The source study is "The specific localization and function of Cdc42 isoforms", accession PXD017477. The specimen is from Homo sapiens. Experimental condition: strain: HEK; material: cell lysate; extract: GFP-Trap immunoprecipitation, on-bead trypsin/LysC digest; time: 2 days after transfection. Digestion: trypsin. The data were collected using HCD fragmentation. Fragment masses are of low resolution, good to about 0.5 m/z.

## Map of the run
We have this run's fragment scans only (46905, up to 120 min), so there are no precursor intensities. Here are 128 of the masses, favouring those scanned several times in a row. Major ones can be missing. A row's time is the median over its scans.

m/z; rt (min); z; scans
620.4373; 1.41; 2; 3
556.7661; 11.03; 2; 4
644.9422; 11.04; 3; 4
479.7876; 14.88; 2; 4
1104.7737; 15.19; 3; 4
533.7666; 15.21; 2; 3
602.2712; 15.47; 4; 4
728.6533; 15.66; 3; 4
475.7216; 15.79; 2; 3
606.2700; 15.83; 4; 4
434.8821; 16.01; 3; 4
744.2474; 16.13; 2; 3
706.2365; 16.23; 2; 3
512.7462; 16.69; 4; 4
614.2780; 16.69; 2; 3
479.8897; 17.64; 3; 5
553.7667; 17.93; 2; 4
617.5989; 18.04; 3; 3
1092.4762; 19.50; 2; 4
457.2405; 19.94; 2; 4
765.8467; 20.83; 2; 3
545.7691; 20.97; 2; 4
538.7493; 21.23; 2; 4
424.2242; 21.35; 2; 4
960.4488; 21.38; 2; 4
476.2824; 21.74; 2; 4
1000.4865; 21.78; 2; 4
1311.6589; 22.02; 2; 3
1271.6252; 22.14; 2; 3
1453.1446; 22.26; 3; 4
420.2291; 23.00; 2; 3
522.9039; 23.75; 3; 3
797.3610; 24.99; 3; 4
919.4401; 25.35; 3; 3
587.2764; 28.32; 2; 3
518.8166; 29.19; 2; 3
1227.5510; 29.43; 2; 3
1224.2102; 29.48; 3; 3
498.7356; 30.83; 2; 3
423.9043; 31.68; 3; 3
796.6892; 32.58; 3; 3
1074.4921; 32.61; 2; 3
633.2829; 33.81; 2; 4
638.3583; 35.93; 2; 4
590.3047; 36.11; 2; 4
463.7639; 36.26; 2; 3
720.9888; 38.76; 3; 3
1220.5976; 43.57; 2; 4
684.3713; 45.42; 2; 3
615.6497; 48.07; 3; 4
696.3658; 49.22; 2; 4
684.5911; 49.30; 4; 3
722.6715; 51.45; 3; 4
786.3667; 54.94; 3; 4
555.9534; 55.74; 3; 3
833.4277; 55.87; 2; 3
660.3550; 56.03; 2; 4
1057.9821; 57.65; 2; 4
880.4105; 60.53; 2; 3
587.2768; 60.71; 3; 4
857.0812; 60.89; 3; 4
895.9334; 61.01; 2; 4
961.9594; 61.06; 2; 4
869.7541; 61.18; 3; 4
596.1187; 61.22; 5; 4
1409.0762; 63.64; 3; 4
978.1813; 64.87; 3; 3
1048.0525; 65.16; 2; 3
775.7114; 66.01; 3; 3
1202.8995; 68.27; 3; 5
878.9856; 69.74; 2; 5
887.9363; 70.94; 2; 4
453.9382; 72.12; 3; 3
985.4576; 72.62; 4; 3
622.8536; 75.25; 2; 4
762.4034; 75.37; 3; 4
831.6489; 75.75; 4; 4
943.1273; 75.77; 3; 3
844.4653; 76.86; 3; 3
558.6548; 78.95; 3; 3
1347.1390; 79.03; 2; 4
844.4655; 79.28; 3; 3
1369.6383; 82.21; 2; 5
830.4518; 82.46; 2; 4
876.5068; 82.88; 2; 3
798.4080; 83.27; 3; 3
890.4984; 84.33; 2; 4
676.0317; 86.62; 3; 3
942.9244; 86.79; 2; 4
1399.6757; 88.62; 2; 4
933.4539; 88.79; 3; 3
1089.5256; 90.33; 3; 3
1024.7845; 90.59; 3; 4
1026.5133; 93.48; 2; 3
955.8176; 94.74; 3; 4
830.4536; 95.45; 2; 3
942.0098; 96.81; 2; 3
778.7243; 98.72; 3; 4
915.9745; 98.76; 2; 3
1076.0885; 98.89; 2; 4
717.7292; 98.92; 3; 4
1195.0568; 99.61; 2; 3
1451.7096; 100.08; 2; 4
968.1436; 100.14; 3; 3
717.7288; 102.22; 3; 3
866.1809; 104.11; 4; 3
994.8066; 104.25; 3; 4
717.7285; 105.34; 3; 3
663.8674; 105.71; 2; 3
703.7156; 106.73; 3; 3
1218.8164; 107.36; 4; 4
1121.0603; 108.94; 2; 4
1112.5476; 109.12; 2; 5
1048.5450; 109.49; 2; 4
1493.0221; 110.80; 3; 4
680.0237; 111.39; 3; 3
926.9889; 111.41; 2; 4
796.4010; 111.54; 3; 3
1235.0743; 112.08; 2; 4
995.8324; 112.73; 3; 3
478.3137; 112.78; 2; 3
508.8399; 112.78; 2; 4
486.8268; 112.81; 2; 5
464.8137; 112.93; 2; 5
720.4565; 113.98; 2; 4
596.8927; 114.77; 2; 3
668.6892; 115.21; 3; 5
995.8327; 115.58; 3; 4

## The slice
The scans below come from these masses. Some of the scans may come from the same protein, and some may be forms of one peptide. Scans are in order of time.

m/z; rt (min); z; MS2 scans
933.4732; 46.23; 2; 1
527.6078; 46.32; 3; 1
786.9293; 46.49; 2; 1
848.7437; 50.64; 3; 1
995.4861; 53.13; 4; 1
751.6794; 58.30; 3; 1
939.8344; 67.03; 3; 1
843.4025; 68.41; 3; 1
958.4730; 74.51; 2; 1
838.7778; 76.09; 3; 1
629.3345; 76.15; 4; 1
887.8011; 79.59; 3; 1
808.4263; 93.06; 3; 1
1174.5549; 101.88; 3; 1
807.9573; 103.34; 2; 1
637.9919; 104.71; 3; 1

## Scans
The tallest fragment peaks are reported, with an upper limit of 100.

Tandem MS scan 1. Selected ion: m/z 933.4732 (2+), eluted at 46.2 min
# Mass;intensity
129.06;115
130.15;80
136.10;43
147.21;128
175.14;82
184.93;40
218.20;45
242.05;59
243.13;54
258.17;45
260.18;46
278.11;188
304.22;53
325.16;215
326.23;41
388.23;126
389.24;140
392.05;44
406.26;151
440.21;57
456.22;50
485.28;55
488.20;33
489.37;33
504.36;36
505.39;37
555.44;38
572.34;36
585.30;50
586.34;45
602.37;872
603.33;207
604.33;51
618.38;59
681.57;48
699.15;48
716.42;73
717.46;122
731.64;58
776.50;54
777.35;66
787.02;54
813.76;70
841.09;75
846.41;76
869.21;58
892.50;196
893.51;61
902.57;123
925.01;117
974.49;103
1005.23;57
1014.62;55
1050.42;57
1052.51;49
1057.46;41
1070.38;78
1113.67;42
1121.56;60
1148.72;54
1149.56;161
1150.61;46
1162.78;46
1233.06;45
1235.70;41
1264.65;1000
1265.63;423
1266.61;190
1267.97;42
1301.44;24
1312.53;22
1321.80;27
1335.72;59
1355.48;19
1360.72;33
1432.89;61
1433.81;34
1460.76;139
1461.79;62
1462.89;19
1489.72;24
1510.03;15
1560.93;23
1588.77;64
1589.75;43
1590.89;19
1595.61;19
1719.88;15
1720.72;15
Explained peaks:
- y1, 147.21
- y2, 278.11
- y3, 406.26
- y4, 505.39
- y5, 602.37
- y6, 717.46
- y9, 974.49
- y13, 1360.72
- b2, 304.22
- b7, 777.35
- b8, 892.50
- b10, 1050.42
- b11, 1149.56
- b12, 1264.65
- b14, 1460.76
- b15, 1588.77
- b16, 1719.88
- y1-H2O, 129.06
- y2-H2O, 260.18
- y3-NH3, 389.24
- y5-NH3, 585.30
- b3-NH3 or y3-H2O, 388.23
- y5 isotope, 603.33
- b8 isotope, 893.51
- b11 isotope, 1150.61
- b12 isotope, 1265.63
- b15 isotope, 1589.75
- b16 isotope, 1720.72
Proposed peptide: FRTTTGLDSAVDPVQMK
Certainty: high
From: ATP-dependent zinc metalloprotease YME1L1 (YME1L1, Q96TA2)

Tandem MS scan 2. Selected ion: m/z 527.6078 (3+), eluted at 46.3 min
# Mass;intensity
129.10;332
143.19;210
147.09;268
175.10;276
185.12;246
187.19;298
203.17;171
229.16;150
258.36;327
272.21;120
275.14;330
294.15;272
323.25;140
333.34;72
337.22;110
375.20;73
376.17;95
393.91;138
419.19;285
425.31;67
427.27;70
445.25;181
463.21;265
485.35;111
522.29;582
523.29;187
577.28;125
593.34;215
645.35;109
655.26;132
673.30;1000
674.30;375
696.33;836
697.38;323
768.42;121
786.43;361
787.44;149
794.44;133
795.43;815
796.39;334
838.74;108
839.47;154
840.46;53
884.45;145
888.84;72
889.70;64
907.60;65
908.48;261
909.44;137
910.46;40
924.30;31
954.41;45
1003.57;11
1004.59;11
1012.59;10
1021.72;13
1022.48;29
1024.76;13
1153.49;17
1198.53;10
Explained peaks:
- y1, 147.09
- y2, 294.15
- y3, 425.31
- y4, 522.29
- y5, 593.34
- y6, 696.33
- y7, 795.43
- y8, 908.48
- b2, 275.14
- b4, 463.21
- b6, 673.30
- b6++, 337.22
- b7, 786.43
- b7++, 393.91
- y1-H2O, 129.10
- b4-H2O, 445.25
- b6-H2O, 655.26
- b7-H2O, 768.42
- y4 isotope, 523.29
- b6 isotope, 674.30
- y6 isotope, 697.38
- b7 isotope, 787.44
- y7 isotope, 796.39
- y8 isotope, 909.44
Proposed peptide: HHSTPLIVCAPMFK
Certainty: fairly high
From: Translation initiation factor eIF2B subunit beta (EIF2B2, P49770)

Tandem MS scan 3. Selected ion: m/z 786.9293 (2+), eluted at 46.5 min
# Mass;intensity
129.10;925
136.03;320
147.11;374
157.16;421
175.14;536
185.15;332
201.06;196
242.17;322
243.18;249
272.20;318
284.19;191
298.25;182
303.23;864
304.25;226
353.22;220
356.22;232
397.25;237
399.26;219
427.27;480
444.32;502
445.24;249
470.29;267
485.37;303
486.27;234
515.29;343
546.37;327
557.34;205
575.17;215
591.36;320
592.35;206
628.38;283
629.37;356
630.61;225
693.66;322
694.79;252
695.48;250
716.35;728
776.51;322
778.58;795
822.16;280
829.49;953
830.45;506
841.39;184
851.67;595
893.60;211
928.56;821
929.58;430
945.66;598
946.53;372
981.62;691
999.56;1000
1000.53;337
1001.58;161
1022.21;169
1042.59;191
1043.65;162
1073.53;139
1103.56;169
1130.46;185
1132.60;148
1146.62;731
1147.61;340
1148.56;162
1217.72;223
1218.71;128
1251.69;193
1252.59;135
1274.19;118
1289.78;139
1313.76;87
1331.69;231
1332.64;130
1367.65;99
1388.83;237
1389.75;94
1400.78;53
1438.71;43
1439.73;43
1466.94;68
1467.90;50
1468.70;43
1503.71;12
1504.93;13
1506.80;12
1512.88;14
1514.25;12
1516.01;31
Explained peaks:
- y1, 175.14
- y2, 303.23
- y4, 515.29
- y5, 629.37
- y6, 716.35
- y7, 829.49
- y8, 928.56
- y9, 999.56
- y10, 1146.62
- y11, 1217.72
- y12, 1331.69
- y13, 1388.83
- b2, 185.15
- b3, 242.17
- b4, 356.22
- b5, 427.27
- y12-H2O, 1313.76
- b6-NH3, 557.34
- b7-NH3, 628.38
- a2, 157.16
- a5, 399.26
- y7 isotope, 830.45
- y8 isotope, 929.58
- y9 isotope, 1000.53
- y10 isotope, 1147.61
- y11 isotope, 1218.71
- y12 isotope, 1332.64
- y13 isotope, 1389.75
Proposed peptide: AIGNAFAVLSNPDKR
Certainty: high
From: DnaJ homolog subfamily C member 18 (DNAJC18, Q9H819)

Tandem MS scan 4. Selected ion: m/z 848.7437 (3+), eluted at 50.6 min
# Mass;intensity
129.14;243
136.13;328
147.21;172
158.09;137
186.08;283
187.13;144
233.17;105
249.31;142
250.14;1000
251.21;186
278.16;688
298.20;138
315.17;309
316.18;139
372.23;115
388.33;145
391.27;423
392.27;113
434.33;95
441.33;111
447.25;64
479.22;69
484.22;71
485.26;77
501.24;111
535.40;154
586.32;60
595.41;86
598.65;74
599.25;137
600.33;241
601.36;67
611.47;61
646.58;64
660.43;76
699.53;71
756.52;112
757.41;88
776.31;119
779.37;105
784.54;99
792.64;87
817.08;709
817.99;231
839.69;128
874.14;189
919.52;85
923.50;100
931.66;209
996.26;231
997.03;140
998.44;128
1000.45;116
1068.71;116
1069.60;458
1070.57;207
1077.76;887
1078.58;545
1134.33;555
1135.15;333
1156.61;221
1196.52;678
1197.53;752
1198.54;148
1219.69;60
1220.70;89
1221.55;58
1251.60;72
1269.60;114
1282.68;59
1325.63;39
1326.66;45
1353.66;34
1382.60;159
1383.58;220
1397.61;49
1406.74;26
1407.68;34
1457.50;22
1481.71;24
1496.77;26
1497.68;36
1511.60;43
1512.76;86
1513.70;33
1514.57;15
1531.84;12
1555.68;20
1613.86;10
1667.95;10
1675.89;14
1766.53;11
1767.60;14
Explained peaks:
- y1, 147.21
- y3, 388.33
- y5, 600.33
- y9, 1069.60
- y9++, 535.40
- y10, 1156.61
- y11, 1269.60
- y12++, 699.53
- y13, 1512.76
- y14, 1675.89
- y15++, 874.14
- y16++, 931.66
- y17++, 996.26
- y18++, 1077.76
- y19++, 1134.33
- y19+++, 756.52
- b2, 278.16
- b3, 391.27
- y1-H2O, 129.14
- y4-H2O, 485.26
- y11-H2O, 1251.60
- y18-H2O++, 1068.71
- b13-NH3, 1555.68
- a2, 250.14
- immonium Y, 136.13
- b3 isotope, 392.27
- y5 isotope, 601.36
- y9 isotope, 1070.57
- y13 isotope, 1513.70
Proposed peptide: NYIYEDAYDKLSPENEPDLKK
Certainty: high
From: Ubiquitin-protein ligase E3C (UBE3C, Q15386)

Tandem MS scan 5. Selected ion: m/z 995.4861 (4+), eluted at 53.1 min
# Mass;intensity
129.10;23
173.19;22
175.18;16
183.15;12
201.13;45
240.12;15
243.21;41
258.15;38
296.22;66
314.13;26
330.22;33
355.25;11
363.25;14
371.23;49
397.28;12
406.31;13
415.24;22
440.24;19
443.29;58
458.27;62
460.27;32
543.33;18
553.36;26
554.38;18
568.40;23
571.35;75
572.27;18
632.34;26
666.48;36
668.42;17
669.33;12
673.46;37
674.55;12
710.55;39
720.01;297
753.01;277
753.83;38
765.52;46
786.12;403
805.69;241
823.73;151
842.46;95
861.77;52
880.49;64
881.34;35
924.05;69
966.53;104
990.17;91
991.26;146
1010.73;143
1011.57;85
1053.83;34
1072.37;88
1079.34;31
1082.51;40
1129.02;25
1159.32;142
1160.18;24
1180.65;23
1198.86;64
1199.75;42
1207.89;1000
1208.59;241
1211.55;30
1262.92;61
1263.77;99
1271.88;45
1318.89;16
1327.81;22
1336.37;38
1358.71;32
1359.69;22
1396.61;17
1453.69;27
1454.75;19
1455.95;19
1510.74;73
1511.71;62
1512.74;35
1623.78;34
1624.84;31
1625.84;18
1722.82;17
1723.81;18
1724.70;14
Explained peaks:
- y1, 175.18
- y3, 363.25
- y7, 765.52
- y8, 880.49
- y10, 1082.51
- y11, 1211.55
- y14, 1453.69
- y15, 1510.74
- y16, 1623.78
- b18++, 1010.73
- b19+++, 720.01
- b20++, 1129.02
- b20+++, 753.01
- b21+++, 786.12
- b22+++, 823.73
- b23++, 1263.77
- b27+++, 966.53
- b28+++, 990.17
- b30+++, 1072.37
- y2-H2O, 258.15
- precursor-H2O++++, 991.26
- y8 isotope, 881.34
- y14 isotope, 1454.75
- y15 isotope, 1511.71
- y16 isotope, 1624.84
Proposed peptide: TFR(+0.98)TERPVNSAALSPNYDHVVLGGGQEAMDVTTTSTR
Certainty: low
Not ruled out: TFRTERPVNSAALSPN(+0.98)YDHVVLGGGQEAMDVTTTSTR, very low; TFRTERPVN(+0.98)SAALSPNYDHVVLGGGQEAMDVTTTSTR, very low
From: Eukaryotic translation initiation factor 3 subunit I (EIF3I, Q13347), if the peptide is right

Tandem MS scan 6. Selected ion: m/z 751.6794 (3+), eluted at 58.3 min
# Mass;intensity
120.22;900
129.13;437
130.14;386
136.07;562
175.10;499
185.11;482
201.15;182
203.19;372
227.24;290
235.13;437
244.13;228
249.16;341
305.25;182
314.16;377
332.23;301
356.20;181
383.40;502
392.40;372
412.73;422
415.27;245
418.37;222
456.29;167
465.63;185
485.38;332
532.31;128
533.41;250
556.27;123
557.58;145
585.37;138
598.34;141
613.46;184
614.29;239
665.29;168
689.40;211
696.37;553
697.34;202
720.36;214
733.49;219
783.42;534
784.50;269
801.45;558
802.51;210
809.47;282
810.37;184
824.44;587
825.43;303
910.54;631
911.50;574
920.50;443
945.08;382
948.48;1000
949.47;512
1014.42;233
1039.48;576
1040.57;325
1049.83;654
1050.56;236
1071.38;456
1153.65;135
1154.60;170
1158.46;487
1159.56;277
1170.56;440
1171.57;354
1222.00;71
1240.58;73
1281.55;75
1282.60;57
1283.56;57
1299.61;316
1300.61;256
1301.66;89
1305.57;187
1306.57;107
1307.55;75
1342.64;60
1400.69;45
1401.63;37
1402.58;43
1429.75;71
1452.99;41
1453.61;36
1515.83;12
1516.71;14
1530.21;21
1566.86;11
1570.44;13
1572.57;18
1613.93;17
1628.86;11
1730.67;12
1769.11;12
Explained peaks:
- y2, 227.24
- y3, 356.20
- y4, 485.38
- y5, 614.29
- y7, 824.44
- y7++, 412.73
- y8++, 456.29
- y9, 1014.42
- y10, 1071.38
- y11, 1158.46
- y12, 1305.57
- b6, 613.46
- b8, 801.45
- b9, 948.48
- b13, 1342.64
- b14, 1429.75
- b20++, 1049.83
- b7-H2O, 696.37
- b8-H2O, 783.42
- a1, 129.13
- a6, 585.37
- immonium F, 120.22
- b7-H2O isotope, 697.34
- b8-H2O isotope, 784.50
- b8 isotope, 802.51
- y7 isotope, 825.43
- y11 isotope, 1159.56
- y12 isotope, 1306.57
Proposed peptide: RALASNTSFFSGCSPIEEEAH
Certainty: fairly high
From: Chromosome-associated kinesin KIF4A (KIF4A, O95239) (or a close relative)

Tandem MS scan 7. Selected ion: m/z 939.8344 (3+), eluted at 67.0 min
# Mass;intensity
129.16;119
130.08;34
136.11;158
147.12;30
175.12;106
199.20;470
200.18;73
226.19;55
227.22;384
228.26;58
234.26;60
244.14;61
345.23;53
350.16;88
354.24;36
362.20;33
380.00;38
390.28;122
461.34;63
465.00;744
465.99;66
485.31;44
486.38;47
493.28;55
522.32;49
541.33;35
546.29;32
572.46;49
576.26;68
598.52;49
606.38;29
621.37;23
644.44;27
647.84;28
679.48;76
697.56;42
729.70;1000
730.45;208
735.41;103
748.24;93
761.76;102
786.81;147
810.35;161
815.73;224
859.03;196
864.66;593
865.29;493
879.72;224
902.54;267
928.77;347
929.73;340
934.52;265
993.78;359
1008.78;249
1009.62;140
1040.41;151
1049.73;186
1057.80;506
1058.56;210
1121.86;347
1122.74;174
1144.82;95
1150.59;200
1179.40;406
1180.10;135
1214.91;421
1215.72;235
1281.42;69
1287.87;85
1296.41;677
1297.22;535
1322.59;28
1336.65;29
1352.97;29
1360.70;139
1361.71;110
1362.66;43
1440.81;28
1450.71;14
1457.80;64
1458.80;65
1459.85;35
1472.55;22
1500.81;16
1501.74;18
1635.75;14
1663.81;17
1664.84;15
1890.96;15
Explained peaks:
- y1, 175.12
- y5, 644.44
- y6++, 380.00
- y8, 928.77
- y8++, 465.00
- y9++, 522.32
- y13, 1457.80
- y13++, 729.70
- y15++, 815.73
- y16++, 879.72
- y18++, 993.78
- y19++, 1057.80
- y20++, 1121.86
- y20+++, 748.24
- y21++, 1179.40
- y22++, 1214.91
- y22+++, 810.35
- y23++, 1296.41
- y23+++, 864.66
- y24++, 1352.97
- y24+++, 902.54
- b2, 227.22
- b3, 390.28
- b4, 461.34
- b5, 576.26
- b12, 1360.70
- b24++, 1322.59
- y13-NH3, 1440.81
- a2, 199.20
- a3, 362.20
- y14++ or y21+++, 786.81
- immonium Y, 136.11
- b12 isotope, 1361.71
- y13 isotope, 1458.80
Proposed peptide: LIYADKQEVQGDGPFLDGINVTIRR
Certainty: high
From: Ubiquitin-protein ligase E3C (UBE3C, Q15386)

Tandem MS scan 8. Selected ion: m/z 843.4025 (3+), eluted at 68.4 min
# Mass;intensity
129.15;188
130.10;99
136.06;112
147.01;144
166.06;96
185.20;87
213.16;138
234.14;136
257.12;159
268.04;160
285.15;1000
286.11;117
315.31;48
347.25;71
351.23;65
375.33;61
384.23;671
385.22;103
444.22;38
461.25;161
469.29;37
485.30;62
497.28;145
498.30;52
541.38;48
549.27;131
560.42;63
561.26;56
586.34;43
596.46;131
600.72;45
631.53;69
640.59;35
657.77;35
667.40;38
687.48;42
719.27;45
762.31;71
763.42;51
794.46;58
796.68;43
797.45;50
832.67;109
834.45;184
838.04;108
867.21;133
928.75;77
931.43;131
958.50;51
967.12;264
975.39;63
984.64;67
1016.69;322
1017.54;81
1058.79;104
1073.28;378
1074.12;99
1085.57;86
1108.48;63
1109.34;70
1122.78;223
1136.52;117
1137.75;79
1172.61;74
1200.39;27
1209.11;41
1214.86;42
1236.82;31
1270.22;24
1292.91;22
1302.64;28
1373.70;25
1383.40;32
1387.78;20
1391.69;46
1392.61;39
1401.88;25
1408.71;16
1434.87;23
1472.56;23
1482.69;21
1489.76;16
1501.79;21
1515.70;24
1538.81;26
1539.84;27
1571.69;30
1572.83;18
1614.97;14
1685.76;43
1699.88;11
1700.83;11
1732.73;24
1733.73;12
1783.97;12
Explained peaks:
- y1, 147.01
- y2, 234.14
- y3, 347.25
- y4, 461.25
- y5, 560.42
- y12++, 657.77
- y17++, 931.43
- y18++, 967.12
- y19++, 1016.69
- y20++, 1073.28
- y21++, 1122.78
- b2, 285.15
- b3, 384.23
- b4, 497.28
- b5, 596.46
- b6, 667.40
- y1-H2O, 129.15
- y4-NH3, 444.22
- a2, 257.12
- a4, 469.29
- y16++ or b16-H2O++, 867.21
- b3 isotope, 385.22
- b4 isotope, 498.30
Proposed peptide: FHVIVAECAPFCQGHE[-18.0106]M[+15.9949]AVNLSK
Certainty: very low
From: Translation initiation factor eIF2B subunit beta (EIF2B2, P49770), if the peptide is right

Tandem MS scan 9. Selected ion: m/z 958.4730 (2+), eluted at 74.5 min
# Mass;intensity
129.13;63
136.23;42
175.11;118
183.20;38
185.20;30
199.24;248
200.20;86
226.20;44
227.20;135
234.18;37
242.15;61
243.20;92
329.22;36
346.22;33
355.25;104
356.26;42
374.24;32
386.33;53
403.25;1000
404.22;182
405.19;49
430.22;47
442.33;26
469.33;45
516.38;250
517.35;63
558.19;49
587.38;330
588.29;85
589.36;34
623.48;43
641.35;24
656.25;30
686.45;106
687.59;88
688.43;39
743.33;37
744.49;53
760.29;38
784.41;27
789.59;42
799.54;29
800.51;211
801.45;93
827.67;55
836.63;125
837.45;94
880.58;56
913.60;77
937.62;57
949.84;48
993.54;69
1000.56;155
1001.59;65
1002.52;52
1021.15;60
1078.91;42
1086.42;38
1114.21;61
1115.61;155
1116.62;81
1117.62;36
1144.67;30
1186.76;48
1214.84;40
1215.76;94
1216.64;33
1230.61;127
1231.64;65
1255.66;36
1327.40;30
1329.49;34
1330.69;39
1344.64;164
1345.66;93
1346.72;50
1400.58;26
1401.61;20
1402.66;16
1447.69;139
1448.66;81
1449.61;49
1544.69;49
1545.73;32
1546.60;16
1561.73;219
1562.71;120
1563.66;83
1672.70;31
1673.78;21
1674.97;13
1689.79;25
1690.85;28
Explained peaks:
- y1, 175.11
- y3, 403.25
- y4, 516.38
- y5, 587.38
- y6, 686.45
- y7, 800.51
- y8, 913.60
- y9, 1000.56
- y10, 1115.61
- y12, 1344.64
- y13, 1447.69
- y14, 1561.73
- y15, 1689.79
- b2, 227.20
- b3, 355.25
- b4, 469.33
- b12, 1329.49
- b13, 1400.58
- y14-NH3, 1544.69
- y15-NH3, 1672.70
- y15-H2O++, 836.63
- b7-NH3, 784.41
- a2, 199.24
- y11 or b11, 1230.61
- y3 isotope, 404.22
- y4 isotope, 517.35
- y5 isotope, 588.29
- y9 isotope, 1001.59
- y12 isotope, 1345.66
- b13 isotope, 1401.61
- y13 isotope, 1448.66
- y14-NH3 isotope, 1545.73
- y14 isotope, 1562.71
- y15-NH3 isotope, 1673.78
- y15 isotope, 1690.85
Proposed peptide: LLQNCNDDSLNVALPMR
Certainty: fairly high
From: Ubiquitin-protein ligase E3C (UBE3C, Q15386)

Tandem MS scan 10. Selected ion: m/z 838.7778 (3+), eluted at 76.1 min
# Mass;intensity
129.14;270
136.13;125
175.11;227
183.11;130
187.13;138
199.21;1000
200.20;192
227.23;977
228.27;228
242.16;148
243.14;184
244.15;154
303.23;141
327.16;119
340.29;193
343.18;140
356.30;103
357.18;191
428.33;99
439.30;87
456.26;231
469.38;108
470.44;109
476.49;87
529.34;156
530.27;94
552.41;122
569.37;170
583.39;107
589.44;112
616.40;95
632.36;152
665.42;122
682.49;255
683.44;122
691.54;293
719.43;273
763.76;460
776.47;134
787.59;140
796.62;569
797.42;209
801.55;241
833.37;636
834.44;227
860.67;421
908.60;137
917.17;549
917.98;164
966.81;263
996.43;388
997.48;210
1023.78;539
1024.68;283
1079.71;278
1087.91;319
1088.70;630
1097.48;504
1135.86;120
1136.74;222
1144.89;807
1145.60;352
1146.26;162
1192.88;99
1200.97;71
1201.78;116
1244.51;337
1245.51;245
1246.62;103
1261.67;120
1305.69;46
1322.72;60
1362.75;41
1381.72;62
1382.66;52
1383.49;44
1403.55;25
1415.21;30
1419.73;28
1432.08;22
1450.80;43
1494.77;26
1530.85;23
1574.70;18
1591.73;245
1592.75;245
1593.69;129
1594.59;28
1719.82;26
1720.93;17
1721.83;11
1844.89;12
Explained peaks:
- y1, 175.11
- y3, 303.23
- y5, 529.34
- y6, 632.36
- y7, 719.43
- y8, 833.37
- y9, 996.43
- y10, 1097.48
- y11, 1244.51
- y12, 1381.72
- y12++, 691.54
- y13, 1494.77
- y14, 1591.73
- y14++, 796.62
- y15, 1719.82
- y15++, 860.67
- y16++, 917.17
- y17++, 966.81
- y18++, 1023.78
- y19++, 1087.91
- y20++, 1144.89
- y20+++, 763.76
- y21++, 1200.97
- b2, 227.23
- b3, 340.29
- b4, 469.38
- b5, 583.39
- y14-H2O++, 787.59
- b6-NH3, 665.42
- a2, 199.21
- b6 or y12-H2O++, 682.49
- immonium Y, 136.13
- y8 isotope, 834.44
- y9 isotope, 997.48
- y11 isotope, 1245.51
- y12 isotope, 1382.66
- y14 isotope, 1592.75
- y15 isotope, 1720.93
Proposed peptide: ILLENVLKPLHFTYNSCPEGAR
Certainty: fairly high
From: Ubiquitin-protein ligase E3C (UBE3C, Q15386)

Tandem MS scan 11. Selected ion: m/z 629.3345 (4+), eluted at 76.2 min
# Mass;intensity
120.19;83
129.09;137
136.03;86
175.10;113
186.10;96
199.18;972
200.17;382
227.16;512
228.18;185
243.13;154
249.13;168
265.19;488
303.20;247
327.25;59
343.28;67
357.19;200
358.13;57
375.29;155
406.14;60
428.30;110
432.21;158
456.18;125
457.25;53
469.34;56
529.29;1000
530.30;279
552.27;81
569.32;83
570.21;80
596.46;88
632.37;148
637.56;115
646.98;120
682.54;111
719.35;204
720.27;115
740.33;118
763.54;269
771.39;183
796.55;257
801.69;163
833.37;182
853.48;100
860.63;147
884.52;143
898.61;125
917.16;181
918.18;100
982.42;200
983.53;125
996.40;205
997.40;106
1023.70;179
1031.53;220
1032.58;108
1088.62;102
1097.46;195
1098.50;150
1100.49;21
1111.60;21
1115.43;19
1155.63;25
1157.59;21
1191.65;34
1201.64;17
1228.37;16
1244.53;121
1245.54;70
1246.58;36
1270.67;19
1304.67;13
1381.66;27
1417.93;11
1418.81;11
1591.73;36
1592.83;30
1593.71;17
Same neutral mass as scan 10, in a different charge state and at about the same time. Recurring here: that scan's y11, y12, y14, y14++, y15++, y16++, y18++ and y20+++.
Explained peaks:
- y1, 175.10
- y3, 303.20
- y4, 432.21
- y5, 529.29
- y5++, 265.19
- y6, 632.37
- y7, 719.35
- y8, 833.37
- y9, 996.40
- y10, 1097.46
- y11, 1244.53
- y12, 1381.66
- y14, 1591.73
- y14++, 796.55
- y15++, 860.63
- y16++, 917.16
- y18++, 1023.70
- y20+++, 763.54
- b2, 227.16
- b4, 469.34
- b12, 1417.93
- b15++, 898.61
- a2, 199.18
- b6 or y12-H2O++, 682.54
- immonium F, 120.19
- immonium Y, 136.03
- y5 isotope, 530.30
- y7 isotope, 720.27
- y9 isotope, 997.40
- y10 isotope, 1098.50
- y11 isotope, 1245.54
- b12 isotope, 1418.81
- y14 isotope, 1592.83
Proposed peptide: ILLENVLKPLHFTYNSCPEGAR
Certainty: fairly high
From: Ubiquitin-protein ligase E3C (UBE3C, Q15386)

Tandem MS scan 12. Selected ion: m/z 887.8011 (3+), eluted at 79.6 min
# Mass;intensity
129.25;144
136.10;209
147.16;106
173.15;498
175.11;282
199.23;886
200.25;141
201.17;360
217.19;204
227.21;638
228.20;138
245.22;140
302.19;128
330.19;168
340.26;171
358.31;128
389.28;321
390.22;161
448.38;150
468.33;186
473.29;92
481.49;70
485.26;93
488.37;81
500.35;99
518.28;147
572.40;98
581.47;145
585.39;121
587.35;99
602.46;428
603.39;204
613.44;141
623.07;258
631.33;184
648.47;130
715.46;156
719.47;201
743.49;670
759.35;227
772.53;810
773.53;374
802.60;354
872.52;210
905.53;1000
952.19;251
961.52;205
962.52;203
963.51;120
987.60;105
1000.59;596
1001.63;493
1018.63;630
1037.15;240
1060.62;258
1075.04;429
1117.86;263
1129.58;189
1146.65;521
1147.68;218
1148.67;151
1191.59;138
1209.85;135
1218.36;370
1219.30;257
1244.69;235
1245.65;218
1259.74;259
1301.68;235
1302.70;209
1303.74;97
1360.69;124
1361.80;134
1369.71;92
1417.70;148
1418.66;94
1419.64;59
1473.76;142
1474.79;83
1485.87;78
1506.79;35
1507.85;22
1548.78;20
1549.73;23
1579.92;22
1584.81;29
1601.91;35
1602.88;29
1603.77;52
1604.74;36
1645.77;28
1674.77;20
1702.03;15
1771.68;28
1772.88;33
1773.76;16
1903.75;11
Compared with scan 7, the neutral mass is about 156.10 Da lighter. Shared peaks include scan 7's b2, b12 and y1. Shifted by that mass, divided by the ion's charge: that scan's y5 to 488.37 (y4 here), y8 to 772.53 (y7 here), y13 to 1301.68 (y12 here), y23++ to 1218.36 (y22++ here).
Explained peaks:
- y1, 175.11
- y3, 389.28
- y4, 488.37
- y5, 602.46
- y6, 715.46
- y6++, 358.31
- y7, 772.53
- y9, 1000.59
- y10, 1147.68
- y11, 1244.69
- y11++, 623.07
- y12, 1301.68
- y14, 1473.76
- y15, 1601.91
- y22++, 1218.36
- b2, 227.21
- b8, 961.52
- b8++, 481.49
- b9, 1060.62
- b12, 1360.69
- b13, 1417.70
- y5-NH3, 585.39
- y10-H2O, 1129.58
- y15-NH3, 1584.81
- a2, 199.23
- immonium Y, 136.10
- y5 isotope, 603.39
- y7 isotope, 773.53
- y10 isotope, 1148.67
- y12 isotope, 1302.70
- b13 isotope, 1418.66
- y14 isotope, 1474.79
- y15 isotope, 1602.88
Proposed peptide: LIYADKQEVQGDGPFLDGINVTIR
Certainty: high
From: Ubiquitin-protein ligase E3C (UBE3C, Q15386)

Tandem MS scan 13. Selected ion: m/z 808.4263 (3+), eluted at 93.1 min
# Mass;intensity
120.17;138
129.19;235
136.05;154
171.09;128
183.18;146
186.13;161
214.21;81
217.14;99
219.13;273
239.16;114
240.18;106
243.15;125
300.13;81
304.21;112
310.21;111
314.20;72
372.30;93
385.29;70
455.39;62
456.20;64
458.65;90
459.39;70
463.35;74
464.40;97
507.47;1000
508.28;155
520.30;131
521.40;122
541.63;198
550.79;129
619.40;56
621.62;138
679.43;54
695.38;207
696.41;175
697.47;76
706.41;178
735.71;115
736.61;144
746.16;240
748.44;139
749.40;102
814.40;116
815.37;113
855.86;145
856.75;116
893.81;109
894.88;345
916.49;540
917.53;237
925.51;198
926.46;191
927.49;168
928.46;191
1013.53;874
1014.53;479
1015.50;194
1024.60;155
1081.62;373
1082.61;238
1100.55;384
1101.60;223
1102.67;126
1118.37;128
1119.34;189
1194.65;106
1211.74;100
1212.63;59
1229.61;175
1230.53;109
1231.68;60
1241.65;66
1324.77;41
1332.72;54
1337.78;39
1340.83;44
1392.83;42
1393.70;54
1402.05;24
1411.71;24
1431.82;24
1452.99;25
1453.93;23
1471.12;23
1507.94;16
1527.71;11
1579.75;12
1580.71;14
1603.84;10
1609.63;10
Explained peaks:
- y2, 304.21
- y3++, 217.14
- y4, 520.30
- y5, 619.40
- y5++, 310.21
- y6, 706.41
- y8, 916.49
- y8++, 458.65
- y9, 1013.53
- y9++, 507.47
- y10, 1100.55
- y10++, 550.79
- y11, 1229.61
- b2, 171.09
- b9, 925.51
- b9++, 463.35
- b10, 1024.60
- b11, 1081.62
- b11++, 541.63
- b12, 1194.65
- b15, 1507.94
- y12-H2O, 1324.77
- b7-H2O, 679.43
- b14-H2O, 1392.83
- b14-NH3, 1393.70
- y8 isotope, 917.53
- y9 isotope, 1014.53
- b11 isotope, 1082.61
- y10 isotope, 1101.60
- y11 isotope, 1230.53
Proposed peptide: IGPLQSTLDVGLESPPLSVSEER
Certainty: high
From: Ubiquitin-protein ligase E3C (UBE3C, Q15386)

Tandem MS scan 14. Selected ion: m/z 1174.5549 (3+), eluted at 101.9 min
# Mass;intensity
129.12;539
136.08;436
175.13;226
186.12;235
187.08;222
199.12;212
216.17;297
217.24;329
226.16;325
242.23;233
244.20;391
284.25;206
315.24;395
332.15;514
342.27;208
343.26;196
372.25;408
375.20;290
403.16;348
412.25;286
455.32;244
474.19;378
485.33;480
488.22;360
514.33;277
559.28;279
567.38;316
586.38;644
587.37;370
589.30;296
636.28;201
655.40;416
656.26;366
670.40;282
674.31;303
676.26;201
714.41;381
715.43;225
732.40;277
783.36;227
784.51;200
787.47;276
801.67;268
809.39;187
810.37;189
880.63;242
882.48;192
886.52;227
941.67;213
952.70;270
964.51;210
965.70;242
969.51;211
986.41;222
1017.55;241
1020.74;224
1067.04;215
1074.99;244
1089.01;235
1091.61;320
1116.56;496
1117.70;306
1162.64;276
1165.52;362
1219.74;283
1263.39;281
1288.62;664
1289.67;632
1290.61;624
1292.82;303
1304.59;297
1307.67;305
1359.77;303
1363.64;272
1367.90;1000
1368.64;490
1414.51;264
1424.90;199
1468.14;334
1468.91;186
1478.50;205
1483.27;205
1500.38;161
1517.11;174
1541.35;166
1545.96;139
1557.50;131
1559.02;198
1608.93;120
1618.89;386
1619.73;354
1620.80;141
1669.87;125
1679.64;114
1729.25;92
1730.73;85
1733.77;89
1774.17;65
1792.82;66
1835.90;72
Explained peaks: none
Proposed peptide: unidentified

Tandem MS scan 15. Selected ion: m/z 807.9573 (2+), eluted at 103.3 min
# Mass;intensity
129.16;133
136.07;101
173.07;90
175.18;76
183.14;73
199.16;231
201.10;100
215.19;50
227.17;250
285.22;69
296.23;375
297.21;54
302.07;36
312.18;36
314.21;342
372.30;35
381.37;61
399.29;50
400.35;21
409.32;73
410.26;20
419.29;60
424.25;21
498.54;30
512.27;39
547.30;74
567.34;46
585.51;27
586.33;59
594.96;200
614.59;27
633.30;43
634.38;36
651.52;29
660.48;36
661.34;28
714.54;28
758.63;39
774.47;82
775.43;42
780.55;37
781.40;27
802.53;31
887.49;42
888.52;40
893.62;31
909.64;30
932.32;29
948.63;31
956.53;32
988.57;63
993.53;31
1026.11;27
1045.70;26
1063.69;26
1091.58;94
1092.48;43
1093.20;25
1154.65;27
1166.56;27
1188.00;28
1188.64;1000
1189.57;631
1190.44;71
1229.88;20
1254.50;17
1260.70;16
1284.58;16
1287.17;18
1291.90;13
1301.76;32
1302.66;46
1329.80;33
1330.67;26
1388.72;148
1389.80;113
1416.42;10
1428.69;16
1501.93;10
Explained peaks:
- y1, 175.18
- y3, 419.29
- y4, 547.30
- y5, 660.48
- y6, 774.47
- y7, 887.49
- y8, 988.57
- y9, 1091.58
- y10, 1188.64
- y10++, 594.96
- y11, 1301.76
- y11++, 651.52
- y12, 1388.72
- b2, 227.17
- b3, 314.21
- b3-H2O, 296.23
- b4-H2O, 409.32
- a2, 199.16
- a4, 399.29
- y6 isotope, 775.43
- y9 isotope, 1092.48
- y10 isotope, 1189.57
- y12 isotope, 1389.80
Proposed peptide: LLSLPCTLNLQLMR
Certainty: fairly high
From: Ubiquitin carboxyl-terminal hydrolase 48 (USP48, Q86UV5)

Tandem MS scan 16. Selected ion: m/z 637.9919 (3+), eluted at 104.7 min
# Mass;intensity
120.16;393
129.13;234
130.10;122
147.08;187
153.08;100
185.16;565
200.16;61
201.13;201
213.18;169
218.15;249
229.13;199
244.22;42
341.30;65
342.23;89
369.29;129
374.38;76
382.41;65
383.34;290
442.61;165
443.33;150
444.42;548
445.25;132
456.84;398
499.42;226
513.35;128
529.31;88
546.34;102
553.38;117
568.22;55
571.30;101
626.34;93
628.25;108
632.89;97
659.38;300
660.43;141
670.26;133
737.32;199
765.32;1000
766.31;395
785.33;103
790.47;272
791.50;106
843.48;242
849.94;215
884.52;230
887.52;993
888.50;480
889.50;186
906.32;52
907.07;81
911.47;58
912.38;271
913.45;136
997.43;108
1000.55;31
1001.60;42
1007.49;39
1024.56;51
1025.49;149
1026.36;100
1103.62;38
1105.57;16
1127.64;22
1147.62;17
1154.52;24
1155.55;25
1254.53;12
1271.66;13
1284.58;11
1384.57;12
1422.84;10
Explained peaks: none
Proposed peptide: unidentified

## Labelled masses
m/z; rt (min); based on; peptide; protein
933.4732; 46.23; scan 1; FRTTTGLDSAVDPVQMK; YME1L1
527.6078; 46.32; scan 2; HHSTPLIVCAPMFK; EIF2B2
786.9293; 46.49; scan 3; AIGNAFAVLSNPDKR; DNAJC18
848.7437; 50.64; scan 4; NYIYEDAYDKLSPENEPDLKK; UBE3C
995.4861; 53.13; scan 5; TFR(+0.98)TERPVNSAALSPNYDHVVLGGGQEAMDVTTTSTR (only a guess); EIF3I, if the peptide is right
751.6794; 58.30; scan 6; RALASNTSFFSGCSPIEEEAH; KIF4A (or a close relative)
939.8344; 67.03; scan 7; LIYADKQEVQGDGPFLDGINVTIRR; UBE3C
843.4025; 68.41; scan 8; FHVIVAECAPFCQGHE[-18.0106]M[+15.9949]AVNLSK (only a guess); EIF2B2, if the peptide is right
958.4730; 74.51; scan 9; LLQNCNDDSLNVALPMR; UBE3C
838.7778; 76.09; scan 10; ILLENVLKPLHFTYNSCPEGAR; UBE3C
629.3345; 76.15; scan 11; ILLENVLKPLHFTYNSCPEGAR; UBE3C
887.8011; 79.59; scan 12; LIYADKQEVQGDGPFLDGINVTIR; UBE3C
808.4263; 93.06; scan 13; IGPLQSTLDVGLESPPLSVSEER; UBE3C
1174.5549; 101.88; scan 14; not assigned; -
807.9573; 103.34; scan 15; LLSLPCTLNLQLMR; USP48
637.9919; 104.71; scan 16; not assigned; -

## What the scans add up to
- Scans 4, 7, 9, 10, 11, 12 and 13: 6 peptides of Ubiquitin-protein ligase E3C (UBE3C, Q15386). These scans cover residues 154-170, 236-257, 659-681 and 705-750 of its 1083 residues.